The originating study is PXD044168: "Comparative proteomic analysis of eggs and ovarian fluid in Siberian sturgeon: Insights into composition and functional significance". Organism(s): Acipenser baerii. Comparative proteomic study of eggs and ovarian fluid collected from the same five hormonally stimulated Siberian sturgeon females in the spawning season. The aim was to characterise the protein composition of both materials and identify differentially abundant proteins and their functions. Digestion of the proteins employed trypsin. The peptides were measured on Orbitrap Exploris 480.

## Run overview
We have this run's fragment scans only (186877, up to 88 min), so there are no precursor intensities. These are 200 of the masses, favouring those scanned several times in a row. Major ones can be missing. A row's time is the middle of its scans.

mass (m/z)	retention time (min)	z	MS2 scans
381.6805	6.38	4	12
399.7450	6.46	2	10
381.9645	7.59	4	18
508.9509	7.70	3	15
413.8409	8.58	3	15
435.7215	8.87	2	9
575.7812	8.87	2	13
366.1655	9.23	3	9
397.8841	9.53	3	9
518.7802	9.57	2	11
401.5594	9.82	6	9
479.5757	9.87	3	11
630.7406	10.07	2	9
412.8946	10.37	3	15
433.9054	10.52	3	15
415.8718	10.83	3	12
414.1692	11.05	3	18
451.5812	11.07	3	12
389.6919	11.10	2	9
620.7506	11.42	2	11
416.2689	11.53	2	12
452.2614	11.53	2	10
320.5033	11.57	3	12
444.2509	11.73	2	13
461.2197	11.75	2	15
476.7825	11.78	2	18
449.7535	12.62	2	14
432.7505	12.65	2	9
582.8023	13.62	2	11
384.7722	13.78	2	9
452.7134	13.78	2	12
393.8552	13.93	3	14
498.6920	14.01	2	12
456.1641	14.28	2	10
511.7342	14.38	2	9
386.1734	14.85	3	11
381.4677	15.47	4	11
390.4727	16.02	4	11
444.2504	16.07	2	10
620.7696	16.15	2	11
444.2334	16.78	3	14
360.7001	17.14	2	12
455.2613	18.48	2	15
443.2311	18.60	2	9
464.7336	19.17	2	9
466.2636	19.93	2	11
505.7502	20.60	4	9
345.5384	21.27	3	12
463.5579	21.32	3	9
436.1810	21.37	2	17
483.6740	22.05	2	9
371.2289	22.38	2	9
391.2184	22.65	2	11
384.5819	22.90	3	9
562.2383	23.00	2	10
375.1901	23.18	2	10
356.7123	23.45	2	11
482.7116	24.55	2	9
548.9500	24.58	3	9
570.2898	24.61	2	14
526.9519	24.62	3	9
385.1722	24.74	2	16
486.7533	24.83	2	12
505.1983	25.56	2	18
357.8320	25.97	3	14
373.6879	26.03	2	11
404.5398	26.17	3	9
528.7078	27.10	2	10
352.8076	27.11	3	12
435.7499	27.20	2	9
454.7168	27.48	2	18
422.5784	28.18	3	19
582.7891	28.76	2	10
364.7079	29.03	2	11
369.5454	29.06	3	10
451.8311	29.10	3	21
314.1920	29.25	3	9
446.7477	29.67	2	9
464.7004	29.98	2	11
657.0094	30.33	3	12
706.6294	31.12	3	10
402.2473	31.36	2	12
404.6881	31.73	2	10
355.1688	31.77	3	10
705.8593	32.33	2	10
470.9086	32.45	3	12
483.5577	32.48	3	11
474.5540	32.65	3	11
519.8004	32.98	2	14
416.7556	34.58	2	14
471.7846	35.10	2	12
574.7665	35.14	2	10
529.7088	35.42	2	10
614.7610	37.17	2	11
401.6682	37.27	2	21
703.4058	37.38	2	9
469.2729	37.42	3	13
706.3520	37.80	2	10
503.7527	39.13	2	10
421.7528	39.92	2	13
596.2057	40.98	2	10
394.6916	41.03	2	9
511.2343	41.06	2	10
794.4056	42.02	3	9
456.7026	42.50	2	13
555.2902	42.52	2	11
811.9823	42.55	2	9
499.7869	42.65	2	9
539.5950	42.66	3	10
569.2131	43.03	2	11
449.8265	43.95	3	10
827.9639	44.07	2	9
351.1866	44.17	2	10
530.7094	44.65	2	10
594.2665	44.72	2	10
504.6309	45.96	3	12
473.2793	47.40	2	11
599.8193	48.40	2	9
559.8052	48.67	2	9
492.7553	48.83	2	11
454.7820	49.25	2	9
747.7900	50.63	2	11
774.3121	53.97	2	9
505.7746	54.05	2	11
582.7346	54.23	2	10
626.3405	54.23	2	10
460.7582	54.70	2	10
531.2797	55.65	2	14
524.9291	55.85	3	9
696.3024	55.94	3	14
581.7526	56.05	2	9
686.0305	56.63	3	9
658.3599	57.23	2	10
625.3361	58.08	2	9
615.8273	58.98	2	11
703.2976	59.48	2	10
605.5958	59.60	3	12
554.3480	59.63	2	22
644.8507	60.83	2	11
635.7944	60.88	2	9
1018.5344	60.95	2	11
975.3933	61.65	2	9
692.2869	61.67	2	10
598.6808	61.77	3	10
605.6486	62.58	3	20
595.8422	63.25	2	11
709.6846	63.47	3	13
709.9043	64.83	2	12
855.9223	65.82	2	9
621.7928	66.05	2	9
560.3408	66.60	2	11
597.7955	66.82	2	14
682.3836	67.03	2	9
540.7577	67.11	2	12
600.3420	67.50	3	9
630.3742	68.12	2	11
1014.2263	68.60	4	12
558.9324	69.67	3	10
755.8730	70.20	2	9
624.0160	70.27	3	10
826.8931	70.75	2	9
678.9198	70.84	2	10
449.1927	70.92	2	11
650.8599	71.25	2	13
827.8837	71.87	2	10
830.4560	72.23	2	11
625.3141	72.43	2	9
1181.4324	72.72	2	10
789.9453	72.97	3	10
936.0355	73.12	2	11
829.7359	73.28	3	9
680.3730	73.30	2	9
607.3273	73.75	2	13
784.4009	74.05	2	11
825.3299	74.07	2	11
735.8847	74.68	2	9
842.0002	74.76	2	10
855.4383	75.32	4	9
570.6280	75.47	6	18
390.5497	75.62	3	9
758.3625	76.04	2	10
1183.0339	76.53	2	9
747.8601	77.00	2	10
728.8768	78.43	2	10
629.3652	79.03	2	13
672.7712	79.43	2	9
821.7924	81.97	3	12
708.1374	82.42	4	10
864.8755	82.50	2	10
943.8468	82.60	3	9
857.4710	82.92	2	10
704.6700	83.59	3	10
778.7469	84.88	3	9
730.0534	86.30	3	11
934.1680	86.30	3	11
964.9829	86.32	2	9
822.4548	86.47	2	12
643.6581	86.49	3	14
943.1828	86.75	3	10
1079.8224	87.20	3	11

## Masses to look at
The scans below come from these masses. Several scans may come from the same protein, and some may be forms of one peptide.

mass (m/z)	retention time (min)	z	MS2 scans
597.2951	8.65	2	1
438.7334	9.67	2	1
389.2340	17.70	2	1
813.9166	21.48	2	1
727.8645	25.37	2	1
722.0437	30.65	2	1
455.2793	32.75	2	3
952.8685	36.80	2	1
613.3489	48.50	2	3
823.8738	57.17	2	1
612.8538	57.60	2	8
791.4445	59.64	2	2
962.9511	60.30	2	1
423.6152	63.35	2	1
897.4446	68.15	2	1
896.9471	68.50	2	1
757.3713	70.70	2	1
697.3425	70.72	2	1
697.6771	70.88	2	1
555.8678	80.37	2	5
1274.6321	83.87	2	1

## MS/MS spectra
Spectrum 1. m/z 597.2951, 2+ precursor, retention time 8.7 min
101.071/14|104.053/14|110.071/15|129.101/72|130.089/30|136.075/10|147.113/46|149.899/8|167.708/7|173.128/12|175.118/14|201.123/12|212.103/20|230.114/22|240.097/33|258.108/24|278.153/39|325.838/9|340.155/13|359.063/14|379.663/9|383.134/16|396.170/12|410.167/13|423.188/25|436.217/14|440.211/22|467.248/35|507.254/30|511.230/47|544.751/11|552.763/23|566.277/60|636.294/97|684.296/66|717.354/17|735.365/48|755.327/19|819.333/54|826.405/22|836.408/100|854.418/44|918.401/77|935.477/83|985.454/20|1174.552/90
Labelled peaks: y1 = 175.118, y4 = 436.217, y5 = 507.254, y6 = 636.294, y7 = 735.365, y8 = 836.408, y9 = 935.477, b2 = 258.108, y7-H2O = 717.354, b2-H2O = 240.097, b3-NH3 = 340.155, b4-H2O = 440.211, a1 = 101.071, a2 = 230.114
Matches:
#1 QEVTVEASSSR isolated at M+1 99%
Protein: Complement C3-like isoform X1 (C3, A0AAD8CN44, Acipenser oxyrinchus)

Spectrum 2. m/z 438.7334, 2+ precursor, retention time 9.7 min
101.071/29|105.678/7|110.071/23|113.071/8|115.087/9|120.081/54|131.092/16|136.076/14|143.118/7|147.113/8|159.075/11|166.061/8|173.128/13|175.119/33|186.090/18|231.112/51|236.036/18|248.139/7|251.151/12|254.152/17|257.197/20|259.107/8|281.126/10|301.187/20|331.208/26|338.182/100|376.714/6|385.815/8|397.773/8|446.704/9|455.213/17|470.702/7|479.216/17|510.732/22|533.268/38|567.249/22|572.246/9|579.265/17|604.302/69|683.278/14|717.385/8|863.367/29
Labelled peaks: y1 = 175.119, y3 = 331.208, y5 = 533.268, y6 = 604.302, y7 = 717.385, b2 = 159.075, b3-H2O = 254.152
Matches:
#1 GTLASDGVR isolated at M+1 99%
Protein: Complement C3-like isoform X1 (C3, A0AAD8CN44, Acipenser oxyrinchus)

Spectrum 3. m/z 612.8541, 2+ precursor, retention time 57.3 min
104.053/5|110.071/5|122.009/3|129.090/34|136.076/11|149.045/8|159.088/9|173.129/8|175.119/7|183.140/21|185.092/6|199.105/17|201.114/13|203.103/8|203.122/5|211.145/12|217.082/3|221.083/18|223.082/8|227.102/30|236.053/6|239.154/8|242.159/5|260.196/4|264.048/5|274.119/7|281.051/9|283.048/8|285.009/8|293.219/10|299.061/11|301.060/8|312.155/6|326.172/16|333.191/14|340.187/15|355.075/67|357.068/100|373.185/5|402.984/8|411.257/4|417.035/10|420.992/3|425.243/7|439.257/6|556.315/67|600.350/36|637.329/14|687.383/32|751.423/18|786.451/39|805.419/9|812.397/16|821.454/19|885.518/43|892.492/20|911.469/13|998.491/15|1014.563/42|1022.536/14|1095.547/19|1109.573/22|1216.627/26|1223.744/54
Labelled peaks: y2 = 333.191, y5 = 600.350, y6 = 687.383, y7 = 786.451, y8 = 885.518, y9 = 1014.563, y10 2+ = 556.315, b2 = 211.145, b3 = 340.187, b4 = 439.257, a4 = 411.257, int. PEV = 326.172
Matches:
#1 LPEVVSPGIWK 99%
Protein: Complement C3-like isoform X1 (C3, A0AAD8CN44, Acipenser oxyrinchus)

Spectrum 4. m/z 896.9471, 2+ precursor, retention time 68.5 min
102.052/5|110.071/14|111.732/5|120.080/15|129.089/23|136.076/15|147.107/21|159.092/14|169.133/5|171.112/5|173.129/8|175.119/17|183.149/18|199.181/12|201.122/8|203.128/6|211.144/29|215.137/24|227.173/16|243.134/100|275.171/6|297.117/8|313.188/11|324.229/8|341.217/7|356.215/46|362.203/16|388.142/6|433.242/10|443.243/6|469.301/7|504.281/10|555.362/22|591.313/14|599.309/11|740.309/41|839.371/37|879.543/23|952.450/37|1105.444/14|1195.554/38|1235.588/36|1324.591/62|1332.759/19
Labelled peaks: y2 = 275.171, y3 = 362.203, y4 = 433.242, y5 = 504.281, y6 = 591.313, y7 = 740.309, y8 = 839.371, y9 = 952.450, y11 = 1195.554, y12 = 1324.591, b2 = 243.134, b3 = 356.215, b4 = 469.301, a2 = 215.137, int. LL-CO = 199.181, int. LL = 227.173
Matches:
#1 IELLENELVC[Methylthio]SAASQK 99%
Protein: Complement C3-like isoform X1 (C3, A0AAD8CN44, Acipenser oxyrinchus)

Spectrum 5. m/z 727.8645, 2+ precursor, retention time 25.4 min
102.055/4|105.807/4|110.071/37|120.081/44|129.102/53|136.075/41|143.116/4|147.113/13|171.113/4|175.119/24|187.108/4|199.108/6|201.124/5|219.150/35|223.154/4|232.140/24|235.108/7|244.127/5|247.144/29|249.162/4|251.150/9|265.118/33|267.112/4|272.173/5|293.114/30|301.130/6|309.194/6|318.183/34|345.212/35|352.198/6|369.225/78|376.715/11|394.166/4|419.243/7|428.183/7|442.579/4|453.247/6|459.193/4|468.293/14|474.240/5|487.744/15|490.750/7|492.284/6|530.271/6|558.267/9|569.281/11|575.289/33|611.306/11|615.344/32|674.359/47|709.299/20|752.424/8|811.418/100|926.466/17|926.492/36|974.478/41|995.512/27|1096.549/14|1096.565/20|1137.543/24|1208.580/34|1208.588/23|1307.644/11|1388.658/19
Labelled peaks: y1 = 175.119, y2 = 232.140, y4 = 474.240, y5 = 575.289, y6 = 674.359, y7 = 811.418, y8 = 974.478, y8 2+ = 487.744, y9 = 1137.543, y9 2+ = 569.281, y10 = 1208.580, y11 = 1307.644, b2 = 247.144, b3 = 318.183, y5-NH3 = 558.267, a2 = 219.150, int. VA-CO = 143.116, int. VA = 171.113, int. VT = 201.124, int. AY = 235.108, int. YH = 301.130, imm(H) = 110.071, imm(F) = 120.081, imm(Y) = 136.075
Matches:
#1 FVAYYHVTNQGR 99%
Protein: Complement C3-like isoform X1 (C3, A0AAD8CN44, Acipenser oxyrinchus)

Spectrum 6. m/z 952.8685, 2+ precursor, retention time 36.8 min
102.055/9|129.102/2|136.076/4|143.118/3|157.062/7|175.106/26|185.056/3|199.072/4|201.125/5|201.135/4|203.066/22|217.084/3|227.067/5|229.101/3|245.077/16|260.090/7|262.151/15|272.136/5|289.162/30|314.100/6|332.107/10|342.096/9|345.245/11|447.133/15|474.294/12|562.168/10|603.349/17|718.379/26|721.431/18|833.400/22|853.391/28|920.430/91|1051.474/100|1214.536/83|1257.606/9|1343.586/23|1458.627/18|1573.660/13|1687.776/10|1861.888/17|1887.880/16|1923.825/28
Labelled peaks: y2 = 262.151, y5 = 603.349, y6 = 718.379, y7 = 833.400, y8 = 920.430, y9 = 1051.474, y10 = 1214.536, y11 = 1343.586, y12 = 1458.627, y13 = 1573.660, b2 = 203.066, b3 = 332.107, b4 = 447.133, b5 = 562.168, b2-H2O = 185.056, b3-H2O = 314.100, int. N[Deamidated]E-CO = 217.084, int. N[Deamidated]E-H2O = 227.067, int. N[Deamidated]E = 245.077, imm(E) = 102.055, imm(Y) = 136.076
Matches:
#1 SN[Deamidated]EDDEYMSDDEIVSR 98%
Protein: Complement C3-like isoform X1 (C3, A0AAD8CN44, Acipenser oxyrinchus)

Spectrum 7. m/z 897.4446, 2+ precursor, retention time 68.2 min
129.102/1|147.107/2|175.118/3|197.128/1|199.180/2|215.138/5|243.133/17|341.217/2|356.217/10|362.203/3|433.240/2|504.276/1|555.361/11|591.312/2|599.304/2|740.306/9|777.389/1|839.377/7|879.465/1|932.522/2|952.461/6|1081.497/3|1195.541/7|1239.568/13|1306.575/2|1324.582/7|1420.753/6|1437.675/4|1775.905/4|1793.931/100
Labelled peaks: y3 = 362.203, y4 = 433.240, y5 = 504.276, y6 = 591.312, y7 = 740.306, y8 = 839.377, y9 = 952.461, y10 = 1081.497, y11 = 1195.541, y12 = 1324.582, y13 = 1437.675, b2 = 243.133, b3 = 356.217, y1-H2O = 129.102, y12-H2O = 1306.575, a2 = 215.138
Matches:
#1 IELLENELVC[Methylthio]SAASQK isolated at M+1 99%
Protein: Complement C3-like isoform X1 (C3, A0AAD8CN44, Acipenser oxyrinchus)

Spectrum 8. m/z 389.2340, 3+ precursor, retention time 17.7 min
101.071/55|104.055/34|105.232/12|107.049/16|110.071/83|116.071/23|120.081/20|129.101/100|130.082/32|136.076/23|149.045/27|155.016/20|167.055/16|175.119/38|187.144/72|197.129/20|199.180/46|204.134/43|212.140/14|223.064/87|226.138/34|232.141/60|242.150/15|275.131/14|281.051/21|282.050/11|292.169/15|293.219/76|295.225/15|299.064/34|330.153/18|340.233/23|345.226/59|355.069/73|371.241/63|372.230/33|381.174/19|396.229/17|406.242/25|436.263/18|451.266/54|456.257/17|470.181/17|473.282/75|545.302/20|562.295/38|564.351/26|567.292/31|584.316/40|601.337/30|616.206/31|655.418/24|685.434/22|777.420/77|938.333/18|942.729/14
Labelled peaks: y1 = 175.119, y2 = 232.141, y3 = 345.226, y4 = 473.282, y5 = 601.337, b4 = 451.266, b4 2+ = 226.138, b5 = 564.351, y4-NH3 = 456.257, y5-NH3 = 584.316, imm(Q) = 101.071
Matches:
#1 KPPQLQQLGR isolated at M+1 99%
Protein: LSM family member 14B (AOXY_G26321, A0AAD8CR50, Acipenser oxyrinchus)

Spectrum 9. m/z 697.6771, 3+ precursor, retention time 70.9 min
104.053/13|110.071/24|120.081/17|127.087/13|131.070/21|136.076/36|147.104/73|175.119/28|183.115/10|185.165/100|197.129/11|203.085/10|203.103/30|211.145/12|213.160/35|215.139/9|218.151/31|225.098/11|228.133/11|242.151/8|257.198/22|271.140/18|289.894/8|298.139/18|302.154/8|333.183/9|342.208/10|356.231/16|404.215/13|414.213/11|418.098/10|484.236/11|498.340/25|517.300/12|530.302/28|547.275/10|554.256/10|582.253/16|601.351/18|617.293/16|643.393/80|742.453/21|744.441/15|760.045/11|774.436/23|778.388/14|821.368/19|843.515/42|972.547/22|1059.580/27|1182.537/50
Labelled peaks: y2 = 218.151, y4 = 404.215, y5 = 517.300, y8 = 774.436, y12 = 1182.537, b2 = 213.160, b3 = 342.208, y11-H2O 2+ = 554.256, a2 = 185.165, imm(M) = 104.053, imm(H) = 110.071
Matches:
#1 IVEIDSHIGC[Methylthio]AMSGLIADAK isolated at M+2 90%
Protein: Proteasome subunit alpha type (PSMA5, A0AAD8CKR1, Acipenser oxyrinchus)

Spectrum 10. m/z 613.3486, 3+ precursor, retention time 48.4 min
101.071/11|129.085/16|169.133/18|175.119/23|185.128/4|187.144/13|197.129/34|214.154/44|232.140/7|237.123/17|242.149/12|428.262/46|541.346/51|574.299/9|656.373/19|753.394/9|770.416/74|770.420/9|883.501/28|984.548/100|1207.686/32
Labelled peaks: none
Matches: not identified

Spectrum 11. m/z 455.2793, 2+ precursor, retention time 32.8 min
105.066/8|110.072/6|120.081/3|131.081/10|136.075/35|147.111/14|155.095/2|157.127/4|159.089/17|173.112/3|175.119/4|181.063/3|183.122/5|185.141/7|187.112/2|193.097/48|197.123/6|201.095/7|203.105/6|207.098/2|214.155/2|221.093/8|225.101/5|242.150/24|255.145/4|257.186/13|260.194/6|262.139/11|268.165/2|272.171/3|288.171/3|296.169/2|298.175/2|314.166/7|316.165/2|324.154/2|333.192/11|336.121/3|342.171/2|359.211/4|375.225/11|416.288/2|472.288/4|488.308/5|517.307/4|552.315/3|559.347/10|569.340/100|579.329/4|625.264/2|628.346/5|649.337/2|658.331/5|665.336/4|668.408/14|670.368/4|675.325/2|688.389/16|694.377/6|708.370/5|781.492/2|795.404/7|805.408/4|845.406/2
Labelled peaks: y1 = 175.119, y2 = 272.171, y4 = 472.288, y5 = 569.340, y6 = 668.408, y7 = 781.492, b2 = 242.150, y2-NH3 = 255.145, y5-NH3 = 552.315, a2 = 214.155, int. PSL = 298.175
Matches:
#1 QLVPSLPR 99%
Protein: Complement C3-like isoform X1 (C3, A0AAD8CN44, Acipenser oxyrinchus)
Probably mixed in: GYEAILDK (2+, m/z 454.74): y1 = 147.111, b2 = 221.093, y2 = 262.139, y3 = 375.225, y4 = 488.308, y5 = 559.347, y6 = 688.389

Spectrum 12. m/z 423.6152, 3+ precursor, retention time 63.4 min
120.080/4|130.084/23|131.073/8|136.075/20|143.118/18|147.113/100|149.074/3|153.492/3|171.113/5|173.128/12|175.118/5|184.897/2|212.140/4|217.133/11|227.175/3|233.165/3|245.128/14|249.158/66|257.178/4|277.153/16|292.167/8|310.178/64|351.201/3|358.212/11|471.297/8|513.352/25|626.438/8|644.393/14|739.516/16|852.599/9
Labelled peaks: y1 = 175.118, y4 = 513.352, y4 2+ = 257.178, y5 = 626.438, y6 = 739.516, y7 = 852.599, b2 = 171.113, a2 = 143.118, imm(F) = 120.080
Matches:
#1 AVPFIIIPLKR isolated at M+2 99%
Protein: Complement C3-like isoform X1 (C3, A0AAD8CN44, Acipenser oxyrinchus)

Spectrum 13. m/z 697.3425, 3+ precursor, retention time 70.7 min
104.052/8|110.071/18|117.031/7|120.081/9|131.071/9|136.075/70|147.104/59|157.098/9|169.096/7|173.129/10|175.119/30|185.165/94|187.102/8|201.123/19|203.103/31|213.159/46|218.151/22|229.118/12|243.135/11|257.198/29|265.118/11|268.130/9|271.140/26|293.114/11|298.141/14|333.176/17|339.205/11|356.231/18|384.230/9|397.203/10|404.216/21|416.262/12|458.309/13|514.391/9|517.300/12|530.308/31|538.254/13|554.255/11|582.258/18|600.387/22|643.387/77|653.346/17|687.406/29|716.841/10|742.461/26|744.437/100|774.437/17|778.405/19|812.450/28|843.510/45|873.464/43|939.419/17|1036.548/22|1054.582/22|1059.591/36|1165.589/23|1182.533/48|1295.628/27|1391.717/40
Labelled peaks: y2 = 218.151, y3 = 333.176, y4 = 404.216, y5 = 517.300, y7 = 687.406, y8 = 774.437, y12 = 1182.533, y13 = 1295.628, y14 2+ = 716.841, b2 = 213.159, y2-NH3 = 201.123, y11-H2O 2+ = 554.255, a2 = 185.165, imm(M) = 104.052, imm(H) = 110.071
Matches:
#1 IVEIDSHIGC[Methylthio]AMSGLIADAK isolated at M+1 99%
Protein: Proteasome subunit alpha type (PSMA5, A0AAD8CKR1, Acipenser oxyrinchus)

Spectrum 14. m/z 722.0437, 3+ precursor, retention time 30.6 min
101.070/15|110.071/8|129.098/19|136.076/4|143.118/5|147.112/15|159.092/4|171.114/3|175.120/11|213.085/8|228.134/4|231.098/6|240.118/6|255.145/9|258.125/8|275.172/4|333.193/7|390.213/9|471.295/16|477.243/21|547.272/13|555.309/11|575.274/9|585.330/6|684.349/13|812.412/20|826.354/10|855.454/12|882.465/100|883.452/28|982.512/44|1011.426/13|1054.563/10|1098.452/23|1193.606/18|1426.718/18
Labelled peaks: y1 = 147.112, y2 = 275.172, y4 = 471.295, y5 = 585.330, y8 = 882.465, y10 = 1054.563, b5 = 555.309, b6 = 684.349, b7 = 812.412, b8 = 883.452, b9 = 982.512, b10-NH3 2+ = 547.272, b11-H2O = 1193.606, a8 = 855.454, int. AV-CO = 143.118, int. AV = 171.114, int. VQ = 228.134, imm(Q) = 101.070
Matches:
#1 RGPMIEQAVQTAPAENPVQK 99%
Protein: LSM family member 14B (AOXY_G26321, A0AAD8CR50, Acipenser oxyrinchus)

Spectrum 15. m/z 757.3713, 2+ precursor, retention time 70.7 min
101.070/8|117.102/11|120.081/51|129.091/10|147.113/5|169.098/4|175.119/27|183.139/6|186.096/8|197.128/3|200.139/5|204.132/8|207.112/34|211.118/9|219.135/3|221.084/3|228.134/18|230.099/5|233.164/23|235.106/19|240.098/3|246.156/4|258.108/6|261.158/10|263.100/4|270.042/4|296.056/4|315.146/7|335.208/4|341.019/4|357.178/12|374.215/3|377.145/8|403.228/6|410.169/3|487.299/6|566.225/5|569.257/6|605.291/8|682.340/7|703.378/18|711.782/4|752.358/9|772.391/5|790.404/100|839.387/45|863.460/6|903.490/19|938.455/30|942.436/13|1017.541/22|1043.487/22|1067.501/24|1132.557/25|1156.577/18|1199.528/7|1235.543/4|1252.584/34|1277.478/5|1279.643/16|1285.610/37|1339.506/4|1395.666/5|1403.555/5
Labelled peaks: y1 = 175.119, y2 = 246.156, y3 = 374.215, y4 = 487.299, y6 = 703.378, y7 = 790.404, y8 = 903.490, y9 = 1017.541, y10 = 1132.557, y11 = 1279.643, b2 = 235.106, y7-H2O = 772.391, a2 = 207.112, int. NI-CO = 200.139, int. NI = 228.134, int. FDN = 377.145, int. FFD = 410.169, imm(Q) = 101.070, imm(F) = 120.081
Matches:
#1 SFFDNISSELQAR 99%
Protein: LSM family member 14B (AOXY_G26321, A0AAD8CR50, Acipenser oxyrinchus)

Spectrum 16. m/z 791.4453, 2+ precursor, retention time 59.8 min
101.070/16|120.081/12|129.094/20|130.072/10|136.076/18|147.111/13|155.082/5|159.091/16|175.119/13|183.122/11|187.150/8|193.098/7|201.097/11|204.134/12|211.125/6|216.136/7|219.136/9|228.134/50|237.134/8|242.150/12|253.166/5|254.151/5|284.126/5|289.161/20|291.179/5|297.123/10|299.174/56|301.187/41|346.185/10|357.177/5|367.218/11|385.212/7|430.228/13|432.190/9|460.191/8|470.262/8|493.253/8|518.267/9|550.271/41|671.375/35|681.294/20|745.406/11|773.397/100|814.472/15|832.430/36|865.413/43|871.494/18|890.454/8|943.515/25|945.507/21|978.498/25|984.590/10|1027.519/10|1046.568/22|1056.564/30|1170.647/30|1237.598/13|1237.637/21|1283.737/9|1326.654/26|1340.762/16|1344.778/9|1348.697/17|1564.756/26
Labelled peaks: y1 = 147.111, y2 = 204.134, y3 = 301.187, y4 = 430.228, y8 = 814.472, y9 = 943.515, y11 = 1170.647, y12 = 1283.737, b2 = 228.134, b3 = 299.174, int. EPG = 284.126, int. NIE = 357.177, int. INIE = 470.262
Matches:
#1 LNAINIELATVEPGK 99%
Protein: Proteasome subunit alpha type (PSMA5, A0AAD8CKR1, Acipenser oxyrinchus)

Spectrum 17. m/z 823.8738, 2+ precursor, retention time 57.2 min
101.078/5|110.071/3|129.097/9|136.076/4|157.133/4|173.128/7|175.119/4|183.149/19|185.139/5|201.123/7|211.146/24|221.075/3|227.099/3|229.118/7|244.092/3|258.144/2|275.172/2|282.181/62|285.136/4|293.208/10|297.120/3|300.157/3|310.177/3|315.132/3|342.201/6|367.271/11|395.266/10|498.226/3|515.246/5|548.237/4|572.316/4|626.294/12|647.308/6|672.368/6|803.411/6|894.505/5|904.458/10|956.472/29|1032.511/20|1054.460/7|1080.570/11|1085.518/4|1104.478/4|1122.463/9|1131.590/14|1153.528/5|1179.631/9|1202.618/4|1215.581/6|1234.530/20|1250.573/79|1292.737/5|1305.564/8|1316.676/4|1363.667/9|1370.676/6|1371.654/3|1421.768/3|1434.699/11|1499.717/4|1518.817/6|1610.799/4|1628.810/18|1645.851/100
Labelled peaks: y2 = 310.177, y4 = 572.316, y8 = 956.472, y9 = 1085.518, y10 = 1234.530, y11 = 1305.564, b2 = 229.118, b3 = 342.201, a2 = 201.123, imm(Y) = 136.076
Matches:
#1 LDIAC[Methylthio]EPGTEYVYK 90%
Protein: Complement C3-like isoform X1 (C3, A0AAD8CN44, Acipenser oxyrinchus)

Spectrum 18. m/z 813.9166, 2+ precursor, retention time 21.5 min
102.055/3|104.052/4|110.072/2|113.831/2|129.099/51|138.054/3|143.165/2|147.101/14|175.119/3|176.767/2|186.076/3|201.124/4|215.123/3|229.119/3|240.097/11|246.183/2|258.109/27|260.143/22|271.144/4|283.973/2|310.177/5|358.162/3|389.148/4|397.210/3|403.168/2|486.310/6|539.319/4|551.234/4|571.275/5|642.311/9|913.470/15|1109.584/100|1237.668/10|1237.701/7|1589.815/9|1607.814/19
Labelled peaks: y2 = 310.177, y3 = 397.210, y5 = 571.275, y6 = 642.311, y9 = 913.470, y11 = 1109.584, y12 = 1237.668, b2 = 258.109, b3 = 389.148, b2-H2O = 240.097, a1 = 102.055, int. VT = 201.124, int. MK = 260.143, int. PVTGIA = 539.319, imm(M) = 104.052
Matches:
#1 EQMKPVTGIASSSYK isolated at M+1 99%
Protein: Complement C3-like isoform X1 (C3, A0AAD8CN44, Acipenser oxyrinchus)

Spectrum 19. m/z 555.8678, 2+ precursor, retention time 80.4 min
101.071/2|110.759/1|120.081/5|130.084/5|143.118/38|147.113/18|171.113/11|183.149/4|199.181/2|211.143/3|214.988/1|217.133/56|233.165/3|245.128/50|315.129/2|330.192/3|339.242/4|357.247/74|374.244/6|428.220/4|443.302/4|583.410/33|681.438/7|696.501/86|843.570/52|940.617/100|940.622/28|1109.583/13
Labelled peaks: y1 = 147.113, y3 = 357.247, y6 = 696.501, y7 = 843.570, y8 = 940.622, b2 = 171.113, y1-NH3 = 130.084, a2 = 143.118, int. IP-CO = 183.149, int. IP = 211.143, int. PF-CO = 217.133, int. PF = 245.128, int. FII = 374.244, int. PFIIIP = 681.438, imm(F) = 120.081
Matches:
#1 AVPFIIIPLK 99%
Protein: Complement C3-like isoform X1 (C3, A0AAD8CN44, Acipenser oxyrinchus)

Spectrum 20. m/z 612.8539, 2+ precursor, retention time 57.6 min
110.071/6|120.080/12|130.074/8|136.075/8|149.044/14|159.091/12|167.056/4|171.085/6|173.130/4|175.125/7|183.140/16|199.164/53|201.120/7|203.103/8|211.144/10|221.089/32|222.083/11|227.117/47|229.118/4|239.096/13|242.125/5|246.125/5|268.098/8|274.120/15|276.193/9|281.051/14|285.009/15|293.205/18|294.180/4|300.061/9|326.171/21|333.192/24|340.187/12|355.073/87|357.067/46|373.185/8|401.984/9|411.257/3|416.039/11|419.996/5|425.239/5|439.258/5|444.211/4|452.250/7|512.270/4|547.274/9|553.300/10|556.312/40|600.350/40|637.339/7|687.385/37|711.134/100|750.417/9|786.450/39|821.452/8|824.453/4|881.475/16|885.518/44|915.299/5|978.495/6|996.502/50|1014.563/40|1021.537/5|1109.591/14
The same precursor as scan 3 and at about the same time. Shared peaks include scan 3's b4, y2, y5, y6, y7, y8, y9 and y10 2+.
Labelled peaks: y2 = 333.192, y5 = 600.350, y6 = 687.385, y7 = 786.450, y8 = 885.518, y9 = 1014.563, y10 2+ = 556.312, b2 = 211.144, b3 = 340.187, b4 = 439.258, a4 = 411.257, int. PEV = 326.171, int. PEVV = 425.239, int. PEVVS = 512.270, imm(W) = 159.091
Matches:
#1 LPEVVSPGIWK 99%
Protein: Complement C3-like isoform X1 (C3, A0AAD8CN44, Acipenser oxyrinchus)

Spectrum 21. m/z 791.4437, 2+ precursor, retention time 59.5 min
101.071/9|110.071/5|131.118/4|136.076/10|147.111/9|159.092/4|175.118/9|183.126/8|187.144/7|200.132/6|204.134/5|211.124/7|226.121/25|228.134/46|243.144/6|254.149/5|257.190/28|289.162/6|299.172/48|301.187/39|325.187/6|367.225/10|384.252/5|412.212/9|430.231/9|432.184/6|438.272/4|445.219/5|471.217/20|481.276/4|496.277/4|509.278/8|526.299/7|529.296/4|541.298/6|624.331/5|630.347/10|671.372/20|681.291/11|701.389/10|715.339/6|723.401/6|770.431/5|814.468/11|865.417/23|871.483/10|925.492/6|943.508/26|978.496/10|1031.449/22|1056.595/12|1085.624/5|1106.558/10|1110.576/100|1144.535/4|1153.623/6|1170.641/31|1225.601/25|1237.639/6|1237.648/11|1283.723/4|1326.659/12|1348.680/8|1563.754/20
The same precursor as scan 16 and at about the same time. Recurring here: that scan's y1, y2, y3, y4, y8, y9, y11 and y12.
Labelled peaks: y1 = 147.111, y2 = 204.134, y3 = 301.187, y4 = 430.231, y5 = 529.296, y6 = 630.347, y7 = 701.389, y8 = 814.468, y9 = 943.508, y10 = 1056.595, y11 = 1170.641, y12 = 1283.723, b2 = 228.134, b3 = 299.172, b5 = 526.299, y9-H2O = 925.492
Matches:
#1 LNAINIELATVEPGK 99%
Protein: Proteasome subunit alpha type (PSMA5, A0AAD8CKR1, Acipenser oxyrinchus)
Probably mixed in: QQGYQIAIYNDNR (2+, m/z 791.88): y1 = 175.118, y2 = 289.162, y5 = 681.291, y7 = 865.417, y8 = 978.496, y9 = 1106.558

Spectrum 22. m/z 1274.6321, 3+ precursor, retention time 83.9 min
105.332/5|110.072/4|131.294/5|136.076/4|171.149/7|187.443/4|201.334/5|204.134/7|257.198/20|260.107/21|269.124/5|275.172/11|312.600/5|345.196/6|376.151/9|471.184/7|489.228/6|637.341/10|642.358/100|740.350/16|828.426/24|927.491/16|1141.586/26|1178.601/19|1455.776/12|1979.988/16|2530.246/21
Labelled peaks: y2 = 204.134, y3 = 275.172, y7 = 642.358, y9 = 828.426, y10 = 927.491, y12 = 1141.586, y21 = 1979.988, b6 = 740.350, int. PGN = 269.124, imm(Y) = 136.076
Matches:
#1 YYKPGMPFDVMVVVVNPDGSPASNIDVVADPGNVAGK isolated at M+3 55%
Protein: Complement C3-like isoform X1 (C3, A0AAD8CN44, Acipenser oxyrinchus), if the peptide is right

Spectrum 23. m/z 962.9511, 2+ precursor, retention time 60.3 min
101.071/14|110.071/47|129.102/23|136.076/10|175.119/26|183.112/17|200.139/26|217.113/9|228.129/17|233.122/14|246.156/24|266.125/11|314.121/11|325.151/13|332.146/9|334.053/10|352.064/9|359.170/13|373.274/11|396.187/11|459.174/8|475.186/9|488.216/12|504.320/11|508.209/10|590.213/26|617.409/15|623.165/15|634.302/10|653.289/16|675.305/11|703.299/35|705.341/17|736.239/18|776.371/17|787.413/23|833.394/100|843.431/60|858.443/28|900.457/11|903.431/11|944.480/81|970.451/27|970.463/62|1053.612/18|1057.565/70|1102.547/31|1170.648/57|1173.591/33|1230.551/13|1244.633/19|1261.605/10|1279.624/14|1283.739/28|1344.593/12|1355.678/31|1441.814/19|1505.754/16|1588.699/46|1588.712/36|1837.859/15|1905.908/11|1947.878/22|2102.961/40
Labelled peaks: y1 = 175.119, y7 = 843.431, y8 = 944.480, y9 = 1057.565, y10 = 1170.648, y11 = 1283.739, y13 = 1441.814, b3 = 352.064, b3-H2O = 334.053, b6-H2O = 623.165, b7-H2O = 736.239
Matches:
#1 DSC[Methylthio]MGTLLITPVNDKDR isolated at M+1 99%
Protein: Complement C3-like isoform X1 (C3, A0AAD8CN44, Acipenser oxyrinchus)

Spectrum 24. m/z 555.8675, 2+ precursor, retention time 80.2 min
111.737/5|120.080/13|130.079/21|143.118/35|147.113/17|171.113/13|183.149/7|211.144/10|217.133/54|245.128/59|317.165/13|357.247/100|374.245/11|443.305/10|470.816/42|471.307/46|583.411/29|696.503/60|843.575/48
Same precursor as scan 19 and at about the same time. The peaks in common include scan 19's b2, y1, y3, y6 and y7.
Labelled peaks: y1 = 147.113, y3 = 357.247, y6 = 696.503, y7 = 843.575, y8 2+ = 470.816, b2 = 171.113, a2 = 143.118, int. IP-CO = 183.149, int. IP = 211.144, int. PF-CO = 217.133, int. PF = 245.128, int. FII = 374.245, imm(F) = 120.080
Matches:
#1 AVPFIIIPLK 99%
Protein: Complement C3-like isoform X1 (C3, A0AAD8CN44, Acipenser oxyrinchus)

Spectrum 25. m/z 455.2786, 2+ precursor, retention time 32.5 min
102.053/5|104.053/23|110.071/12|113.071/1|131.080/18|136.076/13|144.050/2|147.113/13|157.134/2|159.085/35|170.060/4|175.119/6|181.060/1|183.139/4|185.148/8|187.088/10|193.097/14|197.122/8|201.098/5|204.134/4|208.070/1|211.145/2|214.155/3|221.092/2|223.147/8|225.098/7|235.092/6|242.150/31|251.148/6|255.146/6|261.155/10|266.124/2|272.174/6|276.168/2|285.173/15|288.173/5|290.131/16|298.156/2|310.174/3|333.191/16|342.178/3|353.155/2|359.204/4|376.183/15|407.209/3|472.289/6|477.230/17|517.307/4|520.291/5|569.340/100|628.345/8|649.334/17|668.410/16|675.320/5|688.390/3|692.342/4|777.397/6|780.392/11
Same precursor as scan 11 and at about the same time. The peaks in common include scan 11's b2, y1, y2, y4, y5 and y6.
Labelled peaks: y1 = 175.119, y2 = 272.174, y4 = 472.289, y5 = 569.340, y5 2+ = 285.173, y6 = 668.410, b2 = 242.150, y2-NH3 = 255.146, y5-H2O 2+ = 276.168, a2 = 214.155
Matches:
#1 QLVPSLPR 95%
Protein: Complement C3-like isoform X1 (C3, A0AAD8CN44, Acipenser oxyrinchus)

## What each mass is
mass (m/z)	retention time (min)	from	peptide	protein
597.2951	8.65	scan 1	QEVTVEASSSR isolated at M+1	Complement C3-like isoform X1 (A0AAD8CN44)
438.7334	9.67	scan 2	GTLASDGVR isolated at M+1	Complement C3-like isoform X1 (A0AAD8CN44)
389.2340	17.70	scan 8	KPPQLQQLGR isolated at M+1	LSM family member 14B (A0AAD8CR50)
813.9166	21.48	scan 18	EQMKPVTGIASSSYK isolated at M+1	Complement C3-like isoform X1 (A0AAD8CN44)
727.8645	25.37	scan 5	FVAYYHVTNQGR	Complement C3-like isoform X1 (A0AAD8CN44)
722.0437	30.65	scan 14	RGPMIEQAVQTAPAENPVQK	LSM family member 14B (A0AAD8CR50)
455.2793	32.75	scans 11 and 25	QLVPSLPR	Complement C3-like isoform X1 (A0AAD8CN44)
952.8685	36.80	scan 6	SN[Deamidated]EDDEYMSDDEIVSR	Complement C3-like isoform X1 (A0AAD8CN44)
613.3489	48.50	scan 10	unknown	-
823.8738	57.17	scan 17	LDIAC[Methylthio]EPGTEYVYK	Complement C3-like isoform X1 (A0AAD8CN44)
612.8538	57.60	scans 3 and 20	LPEVVSPGIWK	Complement C3-like isoform X1 (A0AAD8CN44)
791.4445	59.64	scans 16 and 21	LNAINIELATVEPGK	PSMA5
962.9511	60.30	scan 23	DSC[Methylthio]MGTLLITPVNDKDR isolated at M+1	Complement C3-like isoform X1 (A0AAD8CN44)
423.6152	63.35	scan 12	AVPFIIIPLKR isolated at M+2	Complement C3-like isoform X1 (A0AAD8CN44)
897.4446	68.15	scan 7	IELLENELVC[Methylthio]SAASQK isolated at M+1	Complement C3-like isoform X1 (A0AAD8CN44)
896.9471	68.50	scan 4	IELLENELVC[Methylthio]SAASQK	Complement C3-like isoform X1 (A0AAD8CN44)
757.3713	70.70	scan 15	SFFDNISSELQAR	LSM family member 14B (A0AAD8CR50)
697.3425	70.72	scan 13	IVEIDSHIGC[Methylthio]AMSGLIADAK isolated at M+1	PSMA5
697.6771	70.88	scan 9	IVEIDSHIGC[Methylthio]AMSGLIADAK isolated at M+2	PSMA5
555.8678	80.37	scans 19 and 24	AVPFIIIPLK	Complement C3-like isoform X1 (A0AAD8CN44)
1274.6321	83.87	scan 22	YYKPGMPFDVMVVVVNPDGSPASNIDVVADPGNVAGK isolated at M+3 (uncertain)	Complement C3-like isoform X1 (A0AAD8CN44), if the peptide is right

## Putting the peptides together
- Scans 1, 2, 3, 4, 5, 6, 7, 11, 12, 17, 18, 19, 20, 23, 24 and 25: 12 peptides of Complement C3-like isoform X1 (C3, A0AAD8CN44, Acipenser oxyrinchus). These scans cover residues 178-203, 526-537, 551-567, 744-759, 866-881, 886-907, 920-928, 1160-1167 and 1533-1546 of its 1662 residues. Scan 22 may belong here too.
- Scans 8, 14 and 15: 3 peptides of LSM family member 14B (AOXY_G26321, A0AAD8CR50, Acipenser oxyrinchus). These scans cover residues 151-180 and 330-342 of its 394 residues.
- Scans 9, 13, 16 and 21: 2 peptides of Proteasome subunit alpha type (PSMA5, A0AAD8CKR1, Acipenser oxyrinchus). These scans cover residues 122-141 and 265-279 of its 296 residues.